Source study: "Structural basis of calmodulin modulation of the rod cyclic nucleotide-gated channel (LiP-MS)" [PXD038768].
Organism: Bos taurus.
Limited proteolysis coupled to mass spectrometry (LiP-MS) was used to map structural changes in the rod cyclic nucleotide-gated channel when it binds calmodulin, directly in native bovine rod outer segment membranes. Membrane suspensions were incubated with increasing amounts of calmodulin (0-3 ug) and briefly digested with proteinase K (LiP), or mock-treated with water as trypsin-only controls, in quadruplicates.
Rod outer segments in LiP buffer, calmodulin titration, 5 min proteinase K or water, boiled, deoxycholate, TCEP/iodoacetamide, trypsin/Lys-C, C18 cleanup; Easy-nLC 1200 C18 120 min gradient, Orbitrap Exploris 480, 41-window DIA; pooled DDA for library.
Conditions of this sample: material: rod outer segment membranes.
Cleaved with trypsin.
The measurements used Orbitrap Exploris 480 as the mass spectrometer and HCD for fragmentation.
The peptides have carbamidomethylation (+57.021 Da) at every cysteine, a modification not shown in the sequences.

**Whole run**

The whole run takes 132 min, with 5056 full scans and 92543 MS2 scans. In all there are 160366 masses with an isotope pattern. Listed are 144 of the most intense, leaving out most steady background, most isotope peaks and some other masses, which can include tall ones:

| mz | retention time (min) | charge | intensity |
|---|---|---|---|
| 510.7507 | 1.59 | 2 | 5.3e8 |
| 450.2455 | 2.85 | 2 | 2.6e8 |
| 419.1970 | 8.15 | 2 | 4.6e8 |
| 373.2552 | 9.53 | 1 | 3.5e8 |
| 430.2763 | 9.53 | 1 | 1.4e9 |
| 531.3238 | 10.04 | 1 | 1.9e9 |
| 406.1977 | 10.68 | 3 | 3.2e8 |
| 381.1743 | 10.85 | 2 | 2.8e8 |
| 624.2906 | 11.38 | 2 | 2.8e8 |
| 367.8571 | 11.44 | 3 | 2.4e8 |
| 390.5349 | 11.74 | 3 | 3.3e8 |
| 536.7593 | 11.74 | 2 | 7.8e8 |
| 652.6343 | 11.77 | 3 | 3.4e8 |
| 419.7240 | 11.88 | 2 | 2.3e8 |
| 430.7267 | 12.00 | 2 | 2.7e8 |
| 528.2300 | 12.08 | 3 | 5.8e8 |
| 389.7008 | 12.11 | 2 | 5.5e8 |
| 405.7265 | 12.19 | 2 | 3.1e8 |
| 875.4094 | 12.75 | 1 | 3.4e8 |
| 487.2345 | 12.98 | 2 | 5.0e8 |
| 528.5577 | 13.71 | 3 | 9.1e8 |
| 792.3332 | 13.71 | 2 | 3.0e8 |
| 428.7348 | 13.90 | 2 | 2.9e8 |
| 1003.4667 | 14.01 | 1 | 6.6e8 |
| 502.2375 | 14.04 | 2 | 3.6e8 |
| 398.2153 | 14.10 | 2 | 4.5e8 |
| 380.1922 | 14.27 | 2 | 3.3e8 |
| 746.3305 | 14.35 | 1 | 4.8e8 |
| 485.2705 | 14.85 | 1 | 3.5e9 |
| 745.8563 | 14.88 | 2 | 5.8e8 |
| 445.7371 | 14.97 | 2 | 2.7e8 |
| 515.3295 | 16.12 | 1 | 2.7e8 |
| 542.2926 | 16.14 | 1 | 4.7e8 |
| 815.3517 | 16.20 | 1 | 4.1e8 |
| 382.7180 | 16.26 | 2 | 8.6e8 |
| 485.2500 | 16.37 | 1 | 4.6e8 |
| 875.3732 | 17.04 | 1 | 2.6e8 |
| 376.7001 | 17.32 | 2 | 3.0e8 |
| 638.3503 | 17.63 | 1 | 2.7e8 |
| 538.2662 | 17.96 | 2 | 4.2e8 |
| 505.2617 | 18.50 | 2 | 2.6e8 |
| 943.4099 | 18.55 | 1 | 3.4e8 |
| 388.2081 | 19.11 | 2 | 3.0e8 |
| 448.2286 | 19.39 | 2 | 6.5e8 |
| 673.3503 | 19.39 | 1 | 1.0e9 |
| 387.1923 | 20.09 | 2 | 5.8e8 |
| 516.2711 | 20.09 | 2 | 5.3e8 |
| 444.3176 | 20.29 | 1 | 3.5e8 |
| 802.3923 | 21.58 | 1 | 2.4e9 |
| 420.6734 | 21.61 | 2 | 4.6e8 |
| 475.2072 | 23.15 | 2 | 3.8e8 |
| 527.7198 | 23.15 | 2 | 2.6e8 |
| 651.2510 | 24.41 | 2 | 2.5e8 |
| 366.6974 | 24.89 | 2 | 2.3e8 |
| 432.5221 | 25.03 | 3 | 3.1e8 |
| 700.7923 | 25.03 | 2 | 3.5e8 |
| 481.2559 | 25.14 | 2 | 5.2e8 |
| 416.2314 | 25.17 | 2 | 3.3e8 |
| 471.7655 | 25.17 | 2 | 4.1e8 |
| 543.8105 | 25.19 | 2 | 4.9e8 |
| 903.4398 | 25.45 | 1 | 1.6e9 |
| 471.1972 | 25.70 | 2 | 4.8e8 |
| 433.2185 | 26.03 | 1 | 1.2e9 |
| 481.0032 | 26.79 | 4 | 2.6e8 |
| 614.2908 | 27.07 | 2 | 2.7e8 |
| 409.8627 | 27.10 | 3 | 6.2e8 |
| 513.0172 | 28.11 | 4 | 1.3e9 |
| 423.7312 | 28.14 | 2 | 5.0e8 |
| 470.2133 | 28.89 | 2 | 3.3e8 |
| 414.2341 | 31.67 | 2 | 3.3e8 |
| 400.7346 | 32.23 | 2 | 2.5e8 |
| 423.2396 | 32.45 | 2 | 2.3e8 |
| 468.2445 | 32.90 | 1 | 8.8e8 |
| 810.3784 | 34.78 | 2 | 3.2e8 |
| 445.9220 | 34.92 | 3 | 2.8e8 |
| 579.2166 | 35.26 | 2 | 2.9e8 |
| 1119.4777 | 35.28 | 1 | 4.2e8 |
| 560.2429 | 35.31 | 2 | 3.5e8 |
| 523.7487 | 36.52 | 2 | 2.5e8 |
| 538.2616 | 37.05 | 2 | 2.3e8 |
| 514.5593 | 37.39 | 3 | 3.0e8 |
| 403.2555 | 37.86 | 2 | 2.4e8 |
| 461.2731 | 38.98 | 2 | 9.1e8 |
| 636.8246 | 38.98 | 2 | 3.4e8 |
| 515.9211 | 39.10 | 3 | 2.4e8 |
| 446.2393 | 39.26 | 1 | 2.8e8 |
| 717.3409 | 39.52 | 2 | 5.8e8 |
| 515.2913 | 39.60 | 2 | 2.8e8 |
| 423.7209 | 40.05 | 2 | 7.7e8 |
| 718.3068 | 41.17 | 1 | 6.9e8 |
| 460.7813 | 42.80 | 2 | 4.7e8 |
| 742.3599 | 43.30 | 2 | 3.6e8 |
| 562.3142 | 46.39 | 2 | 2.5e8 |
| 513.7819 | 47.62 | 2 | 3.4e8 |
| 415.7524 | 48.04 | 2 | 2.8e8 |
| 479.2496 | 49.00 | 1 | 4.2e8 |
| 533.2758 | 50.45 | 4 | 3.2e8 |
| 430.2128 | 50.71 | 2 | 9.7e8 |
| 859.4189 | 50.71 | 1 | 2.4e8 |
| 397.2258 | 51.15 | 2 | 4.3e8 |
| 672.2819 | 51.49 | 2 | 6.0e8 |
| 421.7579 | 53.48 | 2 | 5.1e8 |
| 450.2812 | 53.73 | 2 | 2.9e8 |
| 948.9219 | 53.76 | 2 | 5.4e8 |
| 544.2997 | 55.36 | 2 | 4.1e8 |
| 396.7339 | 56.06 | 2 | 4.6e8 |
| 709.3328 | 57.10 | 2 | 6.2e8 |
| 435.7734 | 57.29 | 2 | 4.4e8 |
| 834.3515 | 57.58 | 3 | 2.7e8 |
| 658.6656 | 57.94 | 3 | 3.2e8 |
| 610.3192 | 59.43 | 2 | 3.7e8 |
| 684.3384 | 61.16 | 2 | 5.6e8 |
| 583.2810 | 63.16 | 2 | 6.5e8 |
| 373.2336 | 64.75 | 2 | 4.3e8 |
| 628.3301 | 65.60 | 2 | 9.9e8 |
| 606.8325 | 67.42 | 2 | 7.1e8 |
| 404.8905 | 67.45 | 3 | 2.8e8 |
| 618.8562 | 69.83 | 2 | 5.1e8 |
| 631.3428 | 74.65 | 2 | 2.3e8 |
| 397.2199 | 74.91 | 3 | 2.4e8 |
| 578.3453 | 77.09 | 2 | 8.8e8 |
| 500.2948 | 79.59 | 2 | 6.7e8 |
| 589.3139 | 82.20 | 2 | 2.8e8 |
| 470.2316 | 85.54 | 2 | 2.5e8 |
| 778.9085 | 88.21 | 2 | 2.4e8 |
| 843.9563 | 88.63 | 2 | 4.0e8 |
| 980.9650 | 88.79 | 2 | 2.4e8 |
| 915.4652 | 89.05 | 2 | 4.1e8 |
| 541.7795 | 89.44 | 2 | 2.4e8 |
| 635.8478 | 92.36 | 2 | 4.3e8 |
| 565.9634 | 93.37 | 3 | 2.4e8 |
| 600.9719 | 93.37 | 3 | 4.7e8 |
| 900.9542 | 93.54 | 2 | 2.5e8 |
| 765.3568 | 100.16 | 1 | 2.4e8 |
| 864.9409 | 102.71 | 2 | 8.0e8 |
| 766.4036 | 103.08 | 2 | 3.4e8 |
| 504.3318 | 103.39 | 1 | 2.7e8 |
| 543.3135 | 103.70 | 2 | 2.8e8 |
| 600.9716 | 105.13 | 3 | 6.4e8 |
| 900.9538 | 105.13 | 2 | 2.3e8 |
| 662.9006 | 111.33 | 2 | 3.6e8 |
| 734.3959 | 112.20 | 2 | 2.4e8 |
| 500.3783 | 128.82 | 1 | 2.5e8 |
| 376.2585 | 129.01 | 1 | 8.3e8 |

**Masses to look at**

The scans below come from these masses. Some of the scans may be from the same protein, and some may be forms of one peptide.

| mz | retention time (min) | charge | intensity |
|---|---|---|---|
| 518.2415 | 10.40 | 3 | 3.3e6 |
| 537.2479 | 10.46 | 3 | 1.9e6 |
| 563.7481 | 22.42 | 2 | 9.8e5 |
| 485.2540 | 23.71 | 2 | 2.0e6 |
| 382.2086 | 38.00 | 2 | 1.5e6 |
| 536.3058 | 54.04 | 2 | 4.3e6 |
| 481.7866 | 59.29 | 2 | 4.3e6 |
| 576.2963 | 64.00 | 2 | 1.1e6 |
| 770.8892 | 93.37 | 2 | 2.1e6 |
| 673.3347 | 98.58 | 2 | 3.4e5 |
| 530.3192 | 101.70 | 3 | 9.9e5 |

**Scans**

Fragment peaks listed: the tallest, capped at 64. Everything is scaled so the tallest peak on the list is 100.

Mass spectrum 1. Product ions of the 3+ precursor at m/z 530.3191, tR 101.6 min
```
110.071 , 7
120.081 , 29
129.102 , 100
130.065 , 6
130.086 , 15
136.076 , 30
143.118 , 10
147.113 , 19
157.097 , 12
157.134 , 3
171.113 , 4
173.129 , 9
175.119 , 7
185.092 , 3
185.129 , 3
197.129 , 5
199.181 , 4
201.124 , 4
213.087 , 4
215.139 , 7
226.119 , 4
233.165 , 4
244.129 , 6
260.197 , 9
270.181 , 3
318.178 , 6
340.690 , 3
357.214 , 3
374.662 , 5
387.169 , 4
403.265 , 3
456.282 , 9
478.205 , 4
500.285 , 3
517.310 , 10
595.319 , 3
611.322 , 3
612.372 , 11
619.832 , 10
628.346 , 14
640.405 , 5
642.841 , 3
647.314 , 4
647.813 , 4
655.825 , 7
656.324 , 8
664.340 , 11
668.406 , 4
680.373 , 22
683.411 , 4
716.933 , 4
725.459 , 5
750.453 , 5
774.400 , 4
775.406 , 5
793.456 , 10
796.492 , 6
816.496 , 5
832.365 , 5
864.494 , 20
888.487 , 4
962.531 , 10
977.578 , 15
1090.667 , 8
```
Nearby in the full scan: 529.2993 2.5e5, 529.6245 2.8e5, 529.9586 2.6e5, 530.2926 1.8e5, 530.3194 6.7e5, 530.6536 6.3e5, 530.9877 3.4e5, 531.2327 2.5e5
Peptide candidates:
#1 GVVDKLIALYNQKK (99%)
Source protein: Vesicle amine transport 1 like (VAT1L, F6RA71)
Marked peaks:
* 147.113 = y1
* 403.265 = y3
* 517.310 = y4
* 680.373 = y5
* 340.690 = y5^2+
* 793.456 = y6
* 864.494 = y7
* 977.578 = y8
* 1090.667 = y9
* 716.933 = y12^2+
* 157.097 = b2
* 612.372 = b6
* 725.459 = b7
* 796.492 = b8
* 130.086 = y1-17
* 500.285 = y4-17
* 129.102 = a2
* 157.134 = int IA-28
* 185.129 = int IA
* 244.129 = int DK
* 357.214 = int DKL
* 456.282 = int VDKL
* 136.076 = immonium Y

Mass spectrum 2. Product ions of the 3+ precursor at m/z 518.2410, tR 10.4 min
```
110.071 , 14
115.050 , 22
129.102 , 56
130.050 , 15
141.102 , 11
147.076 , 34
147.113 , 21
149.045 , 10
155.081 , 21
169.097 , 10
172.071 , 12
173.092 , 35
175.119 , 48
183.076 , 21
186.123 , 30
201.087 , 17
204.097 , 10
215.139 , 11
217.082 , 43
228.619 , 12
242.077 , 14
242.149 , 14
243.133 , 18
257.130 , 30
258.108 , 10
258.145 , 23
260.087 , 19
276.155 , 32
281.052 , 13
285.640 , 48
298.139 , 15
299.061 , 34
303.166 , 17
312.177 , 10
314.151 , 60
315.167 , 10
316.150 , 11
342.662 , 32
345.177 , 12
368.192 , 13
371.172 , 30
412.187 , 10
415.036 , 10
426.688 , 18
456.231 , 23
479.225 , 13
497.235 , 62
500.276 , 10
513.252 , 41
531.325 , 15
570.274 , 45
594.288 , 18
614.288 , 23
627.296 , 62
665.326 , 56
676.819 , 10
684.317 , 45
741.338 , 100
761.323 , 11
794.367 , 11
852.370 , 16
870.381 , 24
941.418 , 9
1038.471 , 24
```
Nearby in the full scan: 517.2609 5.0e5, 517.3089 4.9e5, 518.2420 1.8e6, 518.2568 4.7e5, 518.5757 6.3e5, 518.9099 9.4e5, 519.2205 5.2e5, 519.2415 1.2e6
Peptide candidates:
#1 EAGKEPAEGGGGGGSHR (99%)
Source protein: Vesicle amine transport 1 like (VAT1L, F6RA71)
Marked peaks:
* 175.119 = y1
* 312.177 = y2
* 456.231 = y4
* 228.619 = y4^2+
* 513.252 = y5
* 257.130 = y5^2+
* 570.274 = y6
* 285.640 = y6^2+
* 627.296 = y7
* 314.151 = y7^2+
* 684.317 = y8
* 342.662 = y8^2+
* 741.338 = y9
* 371.172 = y9^2+
* 870.381 = y10
* 941.418 = y11
* 1038.471 = y12
* 676.819 = y15^2+
* 201.087 = b2
* 258.108 = b3
* 183.076 = b2-18
* 368.192 = b4-18
* 497.235 = b5-18
* 594.288 = b6-18
* 298.139 = b6-17^2+
* 665.326 = b7-18
* 794.367 = b8-18
* 852.370 = b9-17
* 426.688 = b9-17^2+
* 173.092 = a2
* 115.050 = int GG
* 141.102 = int PA-28
* 169.097 = int PA
* 172.071 = int GGG
* 186.123 = int GK
* 258.145 = int KE
* 315.167 = int GKE
* 110.071 = immonium H

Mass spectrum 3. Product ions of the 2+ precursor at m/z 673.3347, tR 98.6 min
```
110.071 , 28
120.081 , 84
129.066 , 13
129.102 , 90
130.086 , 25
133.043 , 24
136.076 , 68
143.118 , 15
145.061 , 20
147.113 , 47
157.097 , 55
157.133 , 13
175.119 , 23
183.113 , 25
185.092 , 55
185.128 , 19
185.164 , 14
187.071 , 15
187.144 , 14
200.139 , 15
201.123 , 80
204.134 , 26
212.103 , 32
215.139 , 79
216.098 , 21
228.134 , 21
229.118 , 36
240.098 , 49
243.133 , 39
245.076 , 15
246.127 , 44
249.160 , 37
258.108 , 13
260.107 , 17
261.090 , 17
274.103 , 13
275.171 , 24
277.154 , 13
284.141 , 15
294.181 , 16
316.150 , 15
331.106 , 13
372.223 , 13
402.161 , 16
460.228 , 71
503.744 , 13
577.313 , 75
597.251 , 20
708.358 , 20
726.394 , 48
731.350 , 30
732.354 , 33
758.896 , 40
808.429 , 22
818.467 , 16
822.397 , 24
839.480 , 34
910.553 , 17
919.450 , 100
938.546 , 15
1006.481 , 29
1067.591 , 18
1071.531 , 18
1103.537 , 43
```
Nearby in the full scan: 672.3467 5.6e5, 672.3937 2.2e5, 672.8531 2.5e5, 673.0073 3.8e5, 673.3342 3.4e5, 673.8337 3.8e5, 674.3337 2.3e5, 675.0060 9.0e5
Peptide candidates:
#1 LEPSPNMPWFK (99%)
Source protein: Elongation factor 1-alpha 2 (EEF1A2, Q32PH8)
Marked peaks:
* 147.113 = y1
* 294.181 = y2
* 577.313 = y4
* 708.358 = y5
* 822.397 = y6
* 919.450 = y7
* 460.228 = y7^2+
* 1006.481 = y8
* 503.744 = y8^2+
* 1103.537 = y9
* 243.133 = b2
* 129.102 = y1-18
* 130.086 = y1-17
* 277.154 = y2-17
* 215.139 = a2
* 120.081 = immonium F

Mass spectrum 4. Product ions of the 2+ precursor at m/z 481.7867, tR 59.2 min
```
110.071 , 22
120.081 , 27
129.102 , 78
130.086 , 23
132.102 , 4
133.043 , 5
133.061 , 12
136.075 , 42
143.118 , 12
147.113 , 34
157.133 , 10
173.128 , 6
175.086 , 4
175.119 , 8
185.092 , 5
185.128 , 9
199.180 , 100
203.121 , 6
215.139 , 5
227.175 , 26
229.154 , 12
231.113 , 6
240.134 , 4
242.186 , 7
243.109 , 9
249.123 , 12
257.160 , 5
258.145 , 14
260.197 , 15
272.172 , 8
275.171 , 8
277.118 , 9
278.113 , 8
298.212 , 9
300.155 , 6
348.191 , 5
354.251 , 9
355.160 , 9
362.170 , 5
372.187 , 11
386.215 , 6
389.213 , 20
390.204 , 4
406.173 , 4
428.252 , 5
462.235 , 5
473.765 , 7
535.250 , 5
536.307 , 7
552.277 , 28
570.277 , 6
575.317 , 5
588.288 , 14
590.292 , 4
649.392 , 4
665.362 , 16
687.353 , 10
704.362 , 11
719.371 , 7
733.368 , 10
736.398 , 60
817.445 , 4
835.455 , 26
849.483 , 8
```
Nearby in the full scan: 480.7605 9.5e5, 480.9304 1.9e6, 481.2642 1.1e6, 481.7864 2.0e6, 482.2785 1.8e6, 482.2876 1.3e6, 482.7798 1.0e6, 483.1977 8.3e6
Peptide candidates:
#1 LIALYNQK (99%)
Source protein: Vesicle amine transport 1 like (VAT1L, F6RA71)
Marked peaks:
* 147.113 = y1
* 275.171 = y2
* 389.213 = y3
* 552.277 = y4
* 665.362 = y5
* 736.398 = y6
* 849.483 = y7
* 227.175 = b2
* 298.212 = b3
* 129.102 = y1-18
* 130.086 = y1-17
* 257.160 = y2-18
* 258.145 = y2-17
* 372.187 = y3-17
* 535.250 = y4-17
* 719.371 = y6-17
* 199.180 = a2
* 157.133 = int IA-28
* 185.128 = int IA
* 243.109 = int NQ
* 278.113 = int YN
* 348.191 = int ALY
* 406.173 = int YNQ
* 462.235 = int ALYN
* 136.075 = immonium Y
Probable second peptide in the scan: KGEIFELK (2+), giving y2 260.197, b4 428.252, y4 536.307, b5 575.317, y5 649.392, b6 704.362, b7 817.445, y7 835.455

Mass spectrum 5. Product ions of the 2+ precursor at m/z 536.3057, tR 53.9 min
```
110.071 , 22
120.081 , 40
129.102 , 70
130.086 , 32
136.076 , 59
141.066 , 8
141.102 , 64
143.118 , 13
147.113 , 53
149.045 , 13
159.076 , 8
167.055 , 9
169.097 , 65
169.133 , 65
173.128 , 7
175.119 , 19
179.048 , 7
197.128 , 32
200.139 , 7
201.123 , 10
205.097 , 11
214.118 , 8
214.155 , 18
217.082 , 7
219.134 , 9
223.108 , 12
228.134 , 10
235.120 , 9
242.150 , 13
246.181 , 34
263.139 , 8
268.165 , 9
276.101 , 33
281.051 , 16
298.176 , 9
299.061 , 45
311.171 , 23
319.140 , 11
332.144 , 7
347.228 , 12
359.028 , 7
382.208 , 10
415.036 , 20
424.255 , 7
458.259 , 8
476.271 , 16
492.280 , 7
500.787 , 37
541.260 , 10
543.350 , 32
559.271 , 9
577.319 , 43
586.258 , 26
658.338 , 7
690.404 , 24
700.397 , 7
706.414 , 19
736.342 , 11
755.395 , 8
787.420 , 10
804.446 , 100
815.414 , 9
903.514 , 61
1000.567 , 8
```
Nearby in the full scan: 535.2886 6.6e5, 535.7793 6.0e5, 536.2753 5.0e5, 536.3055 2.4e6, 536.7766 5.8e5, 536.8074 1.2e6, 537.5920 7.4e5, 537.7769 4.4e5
Peptide candidates:
#1 APVNITTEVK (98%)
Source protein: Elongation factor 1-alpha 2 (EEF1A2, Q32PH8)
Marked peaks:
* 147.113 = y1
* 246.181 = y2
* 476.271 = y4
* 577.319 = y5
* 690.404 = y6
* 804.446 = y7
* 903.514 = y8
* 1000.567 = y9
* 500.787 = y9^2+
* 169.097 = b2
* 268.165 = b3
* 382.208 = b4
* 129.102 = y1-18
* 130.086 = y1-17
* 458.259 = y4-18
* 787.420 = y7-17
* 141.102 = a2
* 169.133 = int PV-28
* 197.128 = int PV
* 200.139 = int NI-28
* 214.118 = int VN
* 228.134 = int NI
* 311.171 = int PVN
* 332.144 = int TTE
* 424.255 = int PVNI

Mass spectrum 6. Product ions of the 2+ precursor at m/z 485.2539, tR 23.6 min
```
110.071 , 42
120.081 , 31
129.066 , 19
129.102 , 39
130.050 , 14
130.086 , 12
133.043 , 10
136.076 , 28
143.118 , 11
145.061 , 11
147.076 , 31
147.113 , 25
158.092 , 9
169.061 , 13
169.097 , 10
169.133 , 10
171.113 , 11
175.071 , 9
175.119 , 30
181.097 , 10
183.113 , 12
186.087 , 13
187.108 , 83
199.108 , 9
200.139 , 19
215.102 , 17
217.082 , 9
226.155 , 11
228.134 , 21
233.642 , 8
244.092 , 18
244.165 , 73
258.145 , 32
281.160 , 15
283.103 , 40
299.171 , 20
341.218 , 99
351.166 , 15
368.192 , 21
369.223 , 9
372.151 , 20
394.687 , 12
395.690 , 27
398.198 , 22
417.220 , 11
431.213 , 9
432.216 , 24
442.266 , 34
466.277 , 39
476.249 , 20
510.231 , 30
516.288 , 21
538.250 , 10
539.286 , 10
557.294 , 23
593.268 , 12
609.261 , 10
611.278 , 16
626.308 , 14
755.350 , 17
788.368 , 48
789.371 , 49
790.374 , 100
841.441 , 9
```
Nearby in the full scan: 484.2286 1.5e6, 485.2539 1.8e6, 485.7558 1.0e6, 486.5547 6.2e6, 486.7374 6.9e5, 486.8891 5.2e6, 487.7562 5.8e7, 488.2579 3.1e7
Peptide candidates:
#1 QGNIDTPPK (99%)
Source protein: Vesicle amine transport 1 like (VAT1L, F6RA71)
Marked peaks:
* 147.113 = y1
* 244.165 = y2
* 341.218 = y3
* 442.266 = y4
* 557.294 = y5
* 841.441 = y8
* 186.087 = b2
* 129.102 = y1-18
* 130.086 = y1-17
* 226.155 = y2-18
* 539.286 = y5-18
* 169.061 = b2-17
* 283.103 = b3-17
* 510.231 = b5-18
* 611.278 = b6-18
* 158.092 = a2
* 476.249 = precursor-18^2+

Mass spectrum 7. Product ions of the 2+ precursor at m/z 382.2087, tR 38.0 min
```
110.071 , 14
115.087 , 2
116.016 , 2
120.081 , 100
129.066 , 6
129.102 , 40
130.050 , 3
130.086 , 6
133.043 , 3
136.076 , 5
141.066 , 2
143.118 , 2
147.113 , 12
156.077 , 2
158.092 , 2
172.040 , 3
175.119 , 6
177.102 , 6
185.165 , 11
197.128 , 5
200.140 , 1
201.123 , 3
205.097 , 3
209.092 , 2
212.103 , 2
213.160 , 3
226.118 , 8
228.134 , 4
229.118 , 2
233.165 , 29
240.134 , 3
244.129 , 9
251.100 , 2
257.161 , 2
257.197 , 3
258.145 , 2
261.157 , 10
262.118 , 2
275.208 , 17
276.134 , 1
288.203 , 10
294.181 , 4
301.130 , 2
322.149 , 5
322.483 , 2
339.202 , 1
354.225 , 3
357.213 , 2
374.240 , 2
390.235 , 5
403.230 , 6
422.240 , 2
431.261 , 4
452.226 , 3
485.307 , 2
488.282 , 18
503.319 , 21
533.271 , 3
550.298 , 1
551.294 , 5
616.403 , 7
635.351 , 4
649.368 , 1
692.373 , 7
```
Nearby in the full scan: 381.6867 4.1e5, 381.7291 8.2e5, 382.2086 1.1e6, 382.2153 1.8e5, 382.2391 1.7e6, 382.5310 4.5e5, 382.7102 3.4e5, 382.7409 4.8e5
Peptide candidates:
#1 AGFGGLNK (99%)
Source protein: Vesicle amine transport 1 like (VAT1L, F6RA71)
Marked peaks:
* 147.113 = y1
* 261.157 = y2
* 374.240 = y3
* 431.261 = y4
* 488.282 = y5
* 635.351 = y6
* 692.373 = y7
* 129.066 = b2
* 276.134 = b3
* 129.102 = y1-18
* 130.086 = y1-17
* 244.129 = y2-17
* 357.213 = y3-17
* 228.134 = int GGL
* 262.118 = int GFG
* 120.081 = immonium F

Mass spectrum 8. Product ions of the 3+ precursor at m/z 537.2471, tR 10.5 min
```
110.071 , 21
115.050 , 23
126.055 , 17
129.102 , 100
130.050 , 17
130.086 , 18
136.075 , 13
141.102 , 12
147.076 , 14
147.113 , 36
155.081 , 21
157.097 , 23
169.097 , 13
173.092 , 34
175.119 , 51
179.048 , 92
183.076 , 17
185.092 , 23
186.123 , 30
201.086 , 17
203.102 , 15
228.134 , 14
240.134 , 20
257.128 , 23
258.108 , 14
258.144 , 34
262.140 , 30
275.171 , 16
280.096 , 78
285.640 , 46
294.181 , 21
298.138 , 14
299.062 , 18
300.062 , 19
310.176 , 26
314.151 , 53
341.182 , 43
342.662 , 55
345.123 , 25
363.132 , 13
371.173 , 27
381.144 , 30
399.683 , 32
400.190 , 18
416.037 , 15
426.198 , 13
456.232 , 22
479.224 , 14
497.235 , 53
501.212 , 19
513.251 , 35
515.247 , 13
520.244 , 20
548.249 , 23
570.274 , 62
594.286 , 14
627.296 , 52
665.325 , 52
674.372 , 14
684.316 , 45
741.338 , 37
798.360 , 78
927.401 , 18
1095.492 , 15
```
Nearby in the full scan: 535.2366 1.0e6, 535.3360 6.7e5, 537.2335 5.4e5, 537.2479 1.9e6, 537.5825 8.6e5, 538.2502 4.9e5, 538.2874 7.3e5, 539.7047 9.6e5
Peptide candidates: no peptide assigned

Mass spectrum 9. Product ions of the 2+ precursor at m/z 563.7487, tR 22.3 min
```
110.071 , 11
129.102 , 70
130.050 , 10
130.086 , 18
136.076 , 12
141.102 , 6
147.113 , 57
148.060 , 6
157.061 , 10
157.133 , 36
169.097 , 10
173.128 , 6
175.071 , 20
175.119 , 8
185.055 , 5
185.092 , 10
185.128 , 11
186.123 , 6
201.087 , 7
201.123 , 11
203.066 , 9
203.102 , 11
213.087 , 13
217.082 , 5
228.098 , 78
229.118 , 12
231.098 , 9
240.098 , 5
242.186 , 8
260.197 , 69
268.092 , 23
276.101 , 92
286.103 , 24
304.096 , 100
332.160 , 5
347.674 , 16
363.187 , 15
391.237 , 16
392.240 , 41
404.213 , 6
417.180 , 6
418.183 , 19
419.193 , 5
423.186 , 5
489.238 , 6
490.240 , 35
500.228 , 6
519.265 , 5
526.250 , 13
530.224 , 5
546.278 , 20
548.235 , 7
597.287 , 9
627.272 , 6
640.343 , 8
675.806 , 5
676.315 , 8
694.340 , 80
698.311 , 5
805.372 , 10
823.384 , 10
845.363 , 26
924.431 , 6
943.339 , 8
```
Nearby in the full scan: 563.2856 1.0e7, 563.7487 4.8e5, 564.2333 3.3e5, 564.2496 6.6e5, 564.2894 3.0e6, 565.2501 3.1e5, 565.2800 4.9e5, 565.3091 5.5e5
Peptide candidates:
#1 DSTEPAYSEK (99%)
Source protein: Elongation factor 1-alpha 2 (EEF1A2, Q32PH8)
Marked peaks:
* 147.113 = y1
* 363.187 = y3
* 526.250 = y4
* 597.287 = y5
* 694.340 = y6
* 347.674 = y6^2+
* 823.384 = y7
* 924.431 = y8
* 203.066 = b2
* 129.102 = y1-18
* 130.086 = y1-17
* 805.372 = y7-18
* 185.055 = b2-18
* 286.103 = b3-18
* 175.071 = a2
* 332.160 = int PAY
* 419.193 = int PAYS
* 548.235 = int PAYSE
* 136.076 = immonium Y

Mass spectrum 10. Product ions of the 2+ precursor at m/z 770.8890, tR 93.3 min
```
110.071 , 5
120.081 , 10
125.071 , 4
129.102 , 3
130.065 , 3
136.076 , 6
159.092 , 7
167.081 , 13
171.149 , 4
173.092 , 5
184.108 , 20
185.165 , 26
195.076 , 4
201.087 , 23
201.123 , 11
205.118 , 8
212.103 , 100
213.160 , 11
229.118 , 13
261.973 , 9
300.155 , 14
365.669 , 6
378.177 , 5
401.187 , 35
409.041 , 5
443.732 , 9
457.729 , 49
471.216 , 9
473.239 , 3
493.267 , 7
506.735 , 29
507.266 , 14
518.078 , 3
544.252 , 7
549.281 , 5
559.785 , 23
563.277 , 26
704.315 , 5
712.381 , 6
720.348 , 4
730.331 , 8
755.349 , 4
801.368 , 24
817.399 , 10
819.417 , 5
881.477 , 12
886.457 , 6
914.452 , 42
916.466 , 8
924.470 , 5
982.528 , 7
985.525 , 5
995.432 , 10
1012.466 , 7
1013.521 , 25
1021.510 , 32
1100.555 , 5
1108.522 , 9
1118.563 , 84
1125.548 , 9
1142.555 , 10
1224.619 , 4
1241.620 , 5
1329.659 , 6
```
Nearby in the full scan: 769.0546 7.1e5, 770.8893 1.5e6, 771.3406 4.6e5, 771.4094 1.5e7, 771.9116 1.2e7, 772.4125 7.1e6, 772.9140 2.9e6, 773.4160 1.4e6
Peptide candidates:
#1 AEVVCTPVEFVYK (80%)
Source protein: Vesicle amine transport 1 like (VAT1L, F6RA71), if the peptide is right
Marked peaks:
* 881.477 = y7
* 982.528 = y8
* 1142.555 = y9
* 1241.620 = y10
* 201.087 = b2
* 300.155 = b3
* 129.102 = y1-18
* 173.092 = a2
* 120.081 = immonium F
* 136.076 = immonium Y

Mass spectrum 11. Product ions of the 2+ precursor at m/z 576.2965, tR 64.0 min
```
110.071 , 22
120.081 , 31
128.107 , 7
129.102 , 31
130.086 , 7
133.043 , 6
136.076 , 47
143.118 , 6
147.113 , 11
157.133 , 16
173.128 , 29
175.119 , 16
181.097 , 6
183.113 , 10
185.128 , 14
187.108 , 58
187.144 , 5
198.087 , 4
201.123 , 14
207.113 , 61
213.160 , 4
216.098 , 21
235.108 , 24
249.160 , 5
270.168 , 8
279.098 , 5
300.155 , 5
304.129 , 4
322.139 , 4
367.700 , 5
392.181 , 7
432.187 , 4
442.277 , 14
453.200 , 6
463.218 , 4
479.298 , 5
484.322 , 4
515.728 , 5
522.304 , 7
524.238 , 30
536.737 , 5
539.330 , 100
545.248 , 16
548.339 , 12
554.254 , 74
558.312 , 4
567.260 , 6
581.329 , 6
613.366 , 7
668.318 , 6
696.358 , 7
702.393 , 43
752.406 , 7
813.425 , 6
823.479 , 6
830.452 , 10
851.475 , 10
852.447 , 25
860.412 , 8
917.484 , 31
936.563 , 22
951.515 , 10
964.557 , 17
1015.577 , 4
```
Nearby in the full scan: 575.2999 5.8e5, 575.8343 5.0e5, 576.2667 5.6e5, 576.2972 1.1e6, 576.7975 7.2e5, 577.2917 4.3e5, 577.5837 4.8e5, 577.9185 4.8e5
Peptide candidates:
#1 SFSQYPPLGR (99%)
Source protein: Elongation factor 1-alpha 2 (EEF1A2, Q32PH8)
Marked peaks:
* 175.119 = y1
* 442.277 = y4
* 539.330 = y5
* 270.168 = y5^2+
* 702.393 = y6
* 830.452 = y7
* 917.484 = y8
* 235.108 = b2
* 322.139 = b3
* 522.304 = y5-17
* 813.425 = y7-17
* 304.129 = b3-18
* 432.187 = b4-18
* 207.113 = a2
* 198.087 = int SQ-18
* 216.098 = int SQ
* 120.081 = immonium F
* 136.076 = immonium Y

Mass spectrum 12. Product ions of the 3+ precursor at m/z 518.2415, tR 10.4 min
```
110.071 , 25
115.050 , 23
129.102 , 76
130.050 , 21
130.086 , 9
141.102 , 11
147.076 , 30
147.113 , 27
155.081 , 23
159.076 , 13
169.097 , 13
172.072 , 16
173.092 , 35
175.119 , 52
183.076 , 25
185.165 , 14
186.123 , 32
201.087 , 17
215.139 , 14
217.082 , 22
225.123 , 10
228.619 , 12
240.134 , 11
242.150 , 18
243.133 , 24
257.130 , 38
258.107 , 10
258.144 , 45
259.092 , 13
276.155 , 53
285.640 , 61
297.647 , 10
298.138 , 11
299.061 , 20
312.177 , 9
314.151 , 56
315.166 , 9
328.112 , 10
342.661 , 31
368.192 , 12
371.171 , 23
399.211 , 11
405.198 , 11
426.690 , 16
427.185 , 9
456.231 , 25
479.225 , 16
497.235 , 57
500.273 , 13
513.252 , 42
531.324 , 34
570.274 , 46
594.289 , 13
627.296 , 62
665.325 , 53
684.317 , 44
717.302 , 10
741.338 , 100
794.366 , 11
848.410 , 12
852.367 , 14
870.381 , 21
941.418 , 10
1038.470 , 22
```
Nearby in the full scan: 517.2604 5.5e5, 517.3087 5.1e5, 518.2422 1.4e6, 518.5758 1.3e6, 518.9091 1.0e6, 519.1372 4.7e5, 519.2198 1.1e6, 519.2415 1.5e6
The same precursor as scan 2 and at about the same time. The peaks in common include scan 2's y7^2+, y8, y8^2+, y9, y9^2+, y10, y11 and y12.
Peptide candidates:
#1 EAGKEPAEGGGGGGSHR (99%)
Source protein: Vesicle amine transport 1 like (VAT1L, F6RA71)
Marked peaks:
* 175.119 = y1
* 312.177 = y2
* 399.211 = y3
* 456.231 = y4
* 228.619 = y4^2+
* 513.252 = y5
* 257.130 = y5^2+
* 570.274 = y6
* 285.640 = y6^2+
* 627.296 = y7
* 314.151 = y7^2+
* 684.317 = y8
* 342.661 = y8^2+
* 741.338 = y9
* 371.171 = y9^2+
* 870.381 = y10
* 941.418 = y11
* 1038.470 = y12
* 201.087 = b2
* 258.107 = b3
* 427.185 = y10-17^2+
* 183.076 = b2-18
* 368.192 = b4-18
* 497.235 = b5-18
* 594.289 = b6-18
* 297.647 = b6-18^2+
* 298.138 = b6-17^2+
* 665.325 = b7-18
* 794.366 = b8-18
* 852.367 = b9-17
* 426.690 = b9-17^2+
* 173.092 = a2
* 115.050 = int GG
* 141.102 = int PA-28
* 169.097 = int PA
* 172.072 = int GGG
* 186.123 = int GK
* 240.134 = int KE-18
* 258.144 = int KE
* 315.166 = int GKE
* 110.071 = immonium H

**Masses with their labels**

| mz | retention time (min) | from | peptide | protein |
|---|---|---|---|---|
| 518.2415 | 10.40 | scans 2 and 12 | EAGKEPAEGGGGGGSHR | VAT1L |
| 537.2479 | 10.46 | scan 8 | unassigned | - |
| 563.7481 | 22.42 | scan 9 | DSTEPAYSEK | EEF1A2 |
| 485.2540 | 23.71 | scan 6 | QGNIDTPPK | VAT1L |
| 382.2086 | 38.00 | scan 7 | AGFGGLNK | VAT1L |
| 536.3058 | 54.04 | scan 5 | APVNITTEVK | EEF1A2 |
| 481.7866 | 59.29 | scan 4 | LIALYNQK | VAT1L |
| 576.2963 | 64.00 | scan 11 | SFSQYPPLGR | EEF1A2 |
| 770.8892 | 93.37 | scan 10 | AEVVCTPVEFVYK (uncertain) | VAT1L, if the peptide is right |
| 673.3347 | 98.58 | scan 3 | LEPSPNMPWFK | EEF1A2 |
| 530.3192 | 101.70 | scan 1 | GVVDKLIALYNQKK | VAT1L |

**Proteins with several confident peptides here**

- Scans 1, 2, 4, 6, 7 and 12: 5 peptides of Vesicle amine transport 1 like (VAT1L, F6RA71). These scans cover residues 120-136, 149-156, 190-198 and 434-447 of its 520 residues. Scan 10 may belong here too.
- Scans 3, 5, 9 and 11: 4 peptides of Elongation factor 1-alpha 2 (EEF1A2, Q32PH8). These scans cover residues 156-165, 202-212, 281-290 and 414-423 of its 463 residues.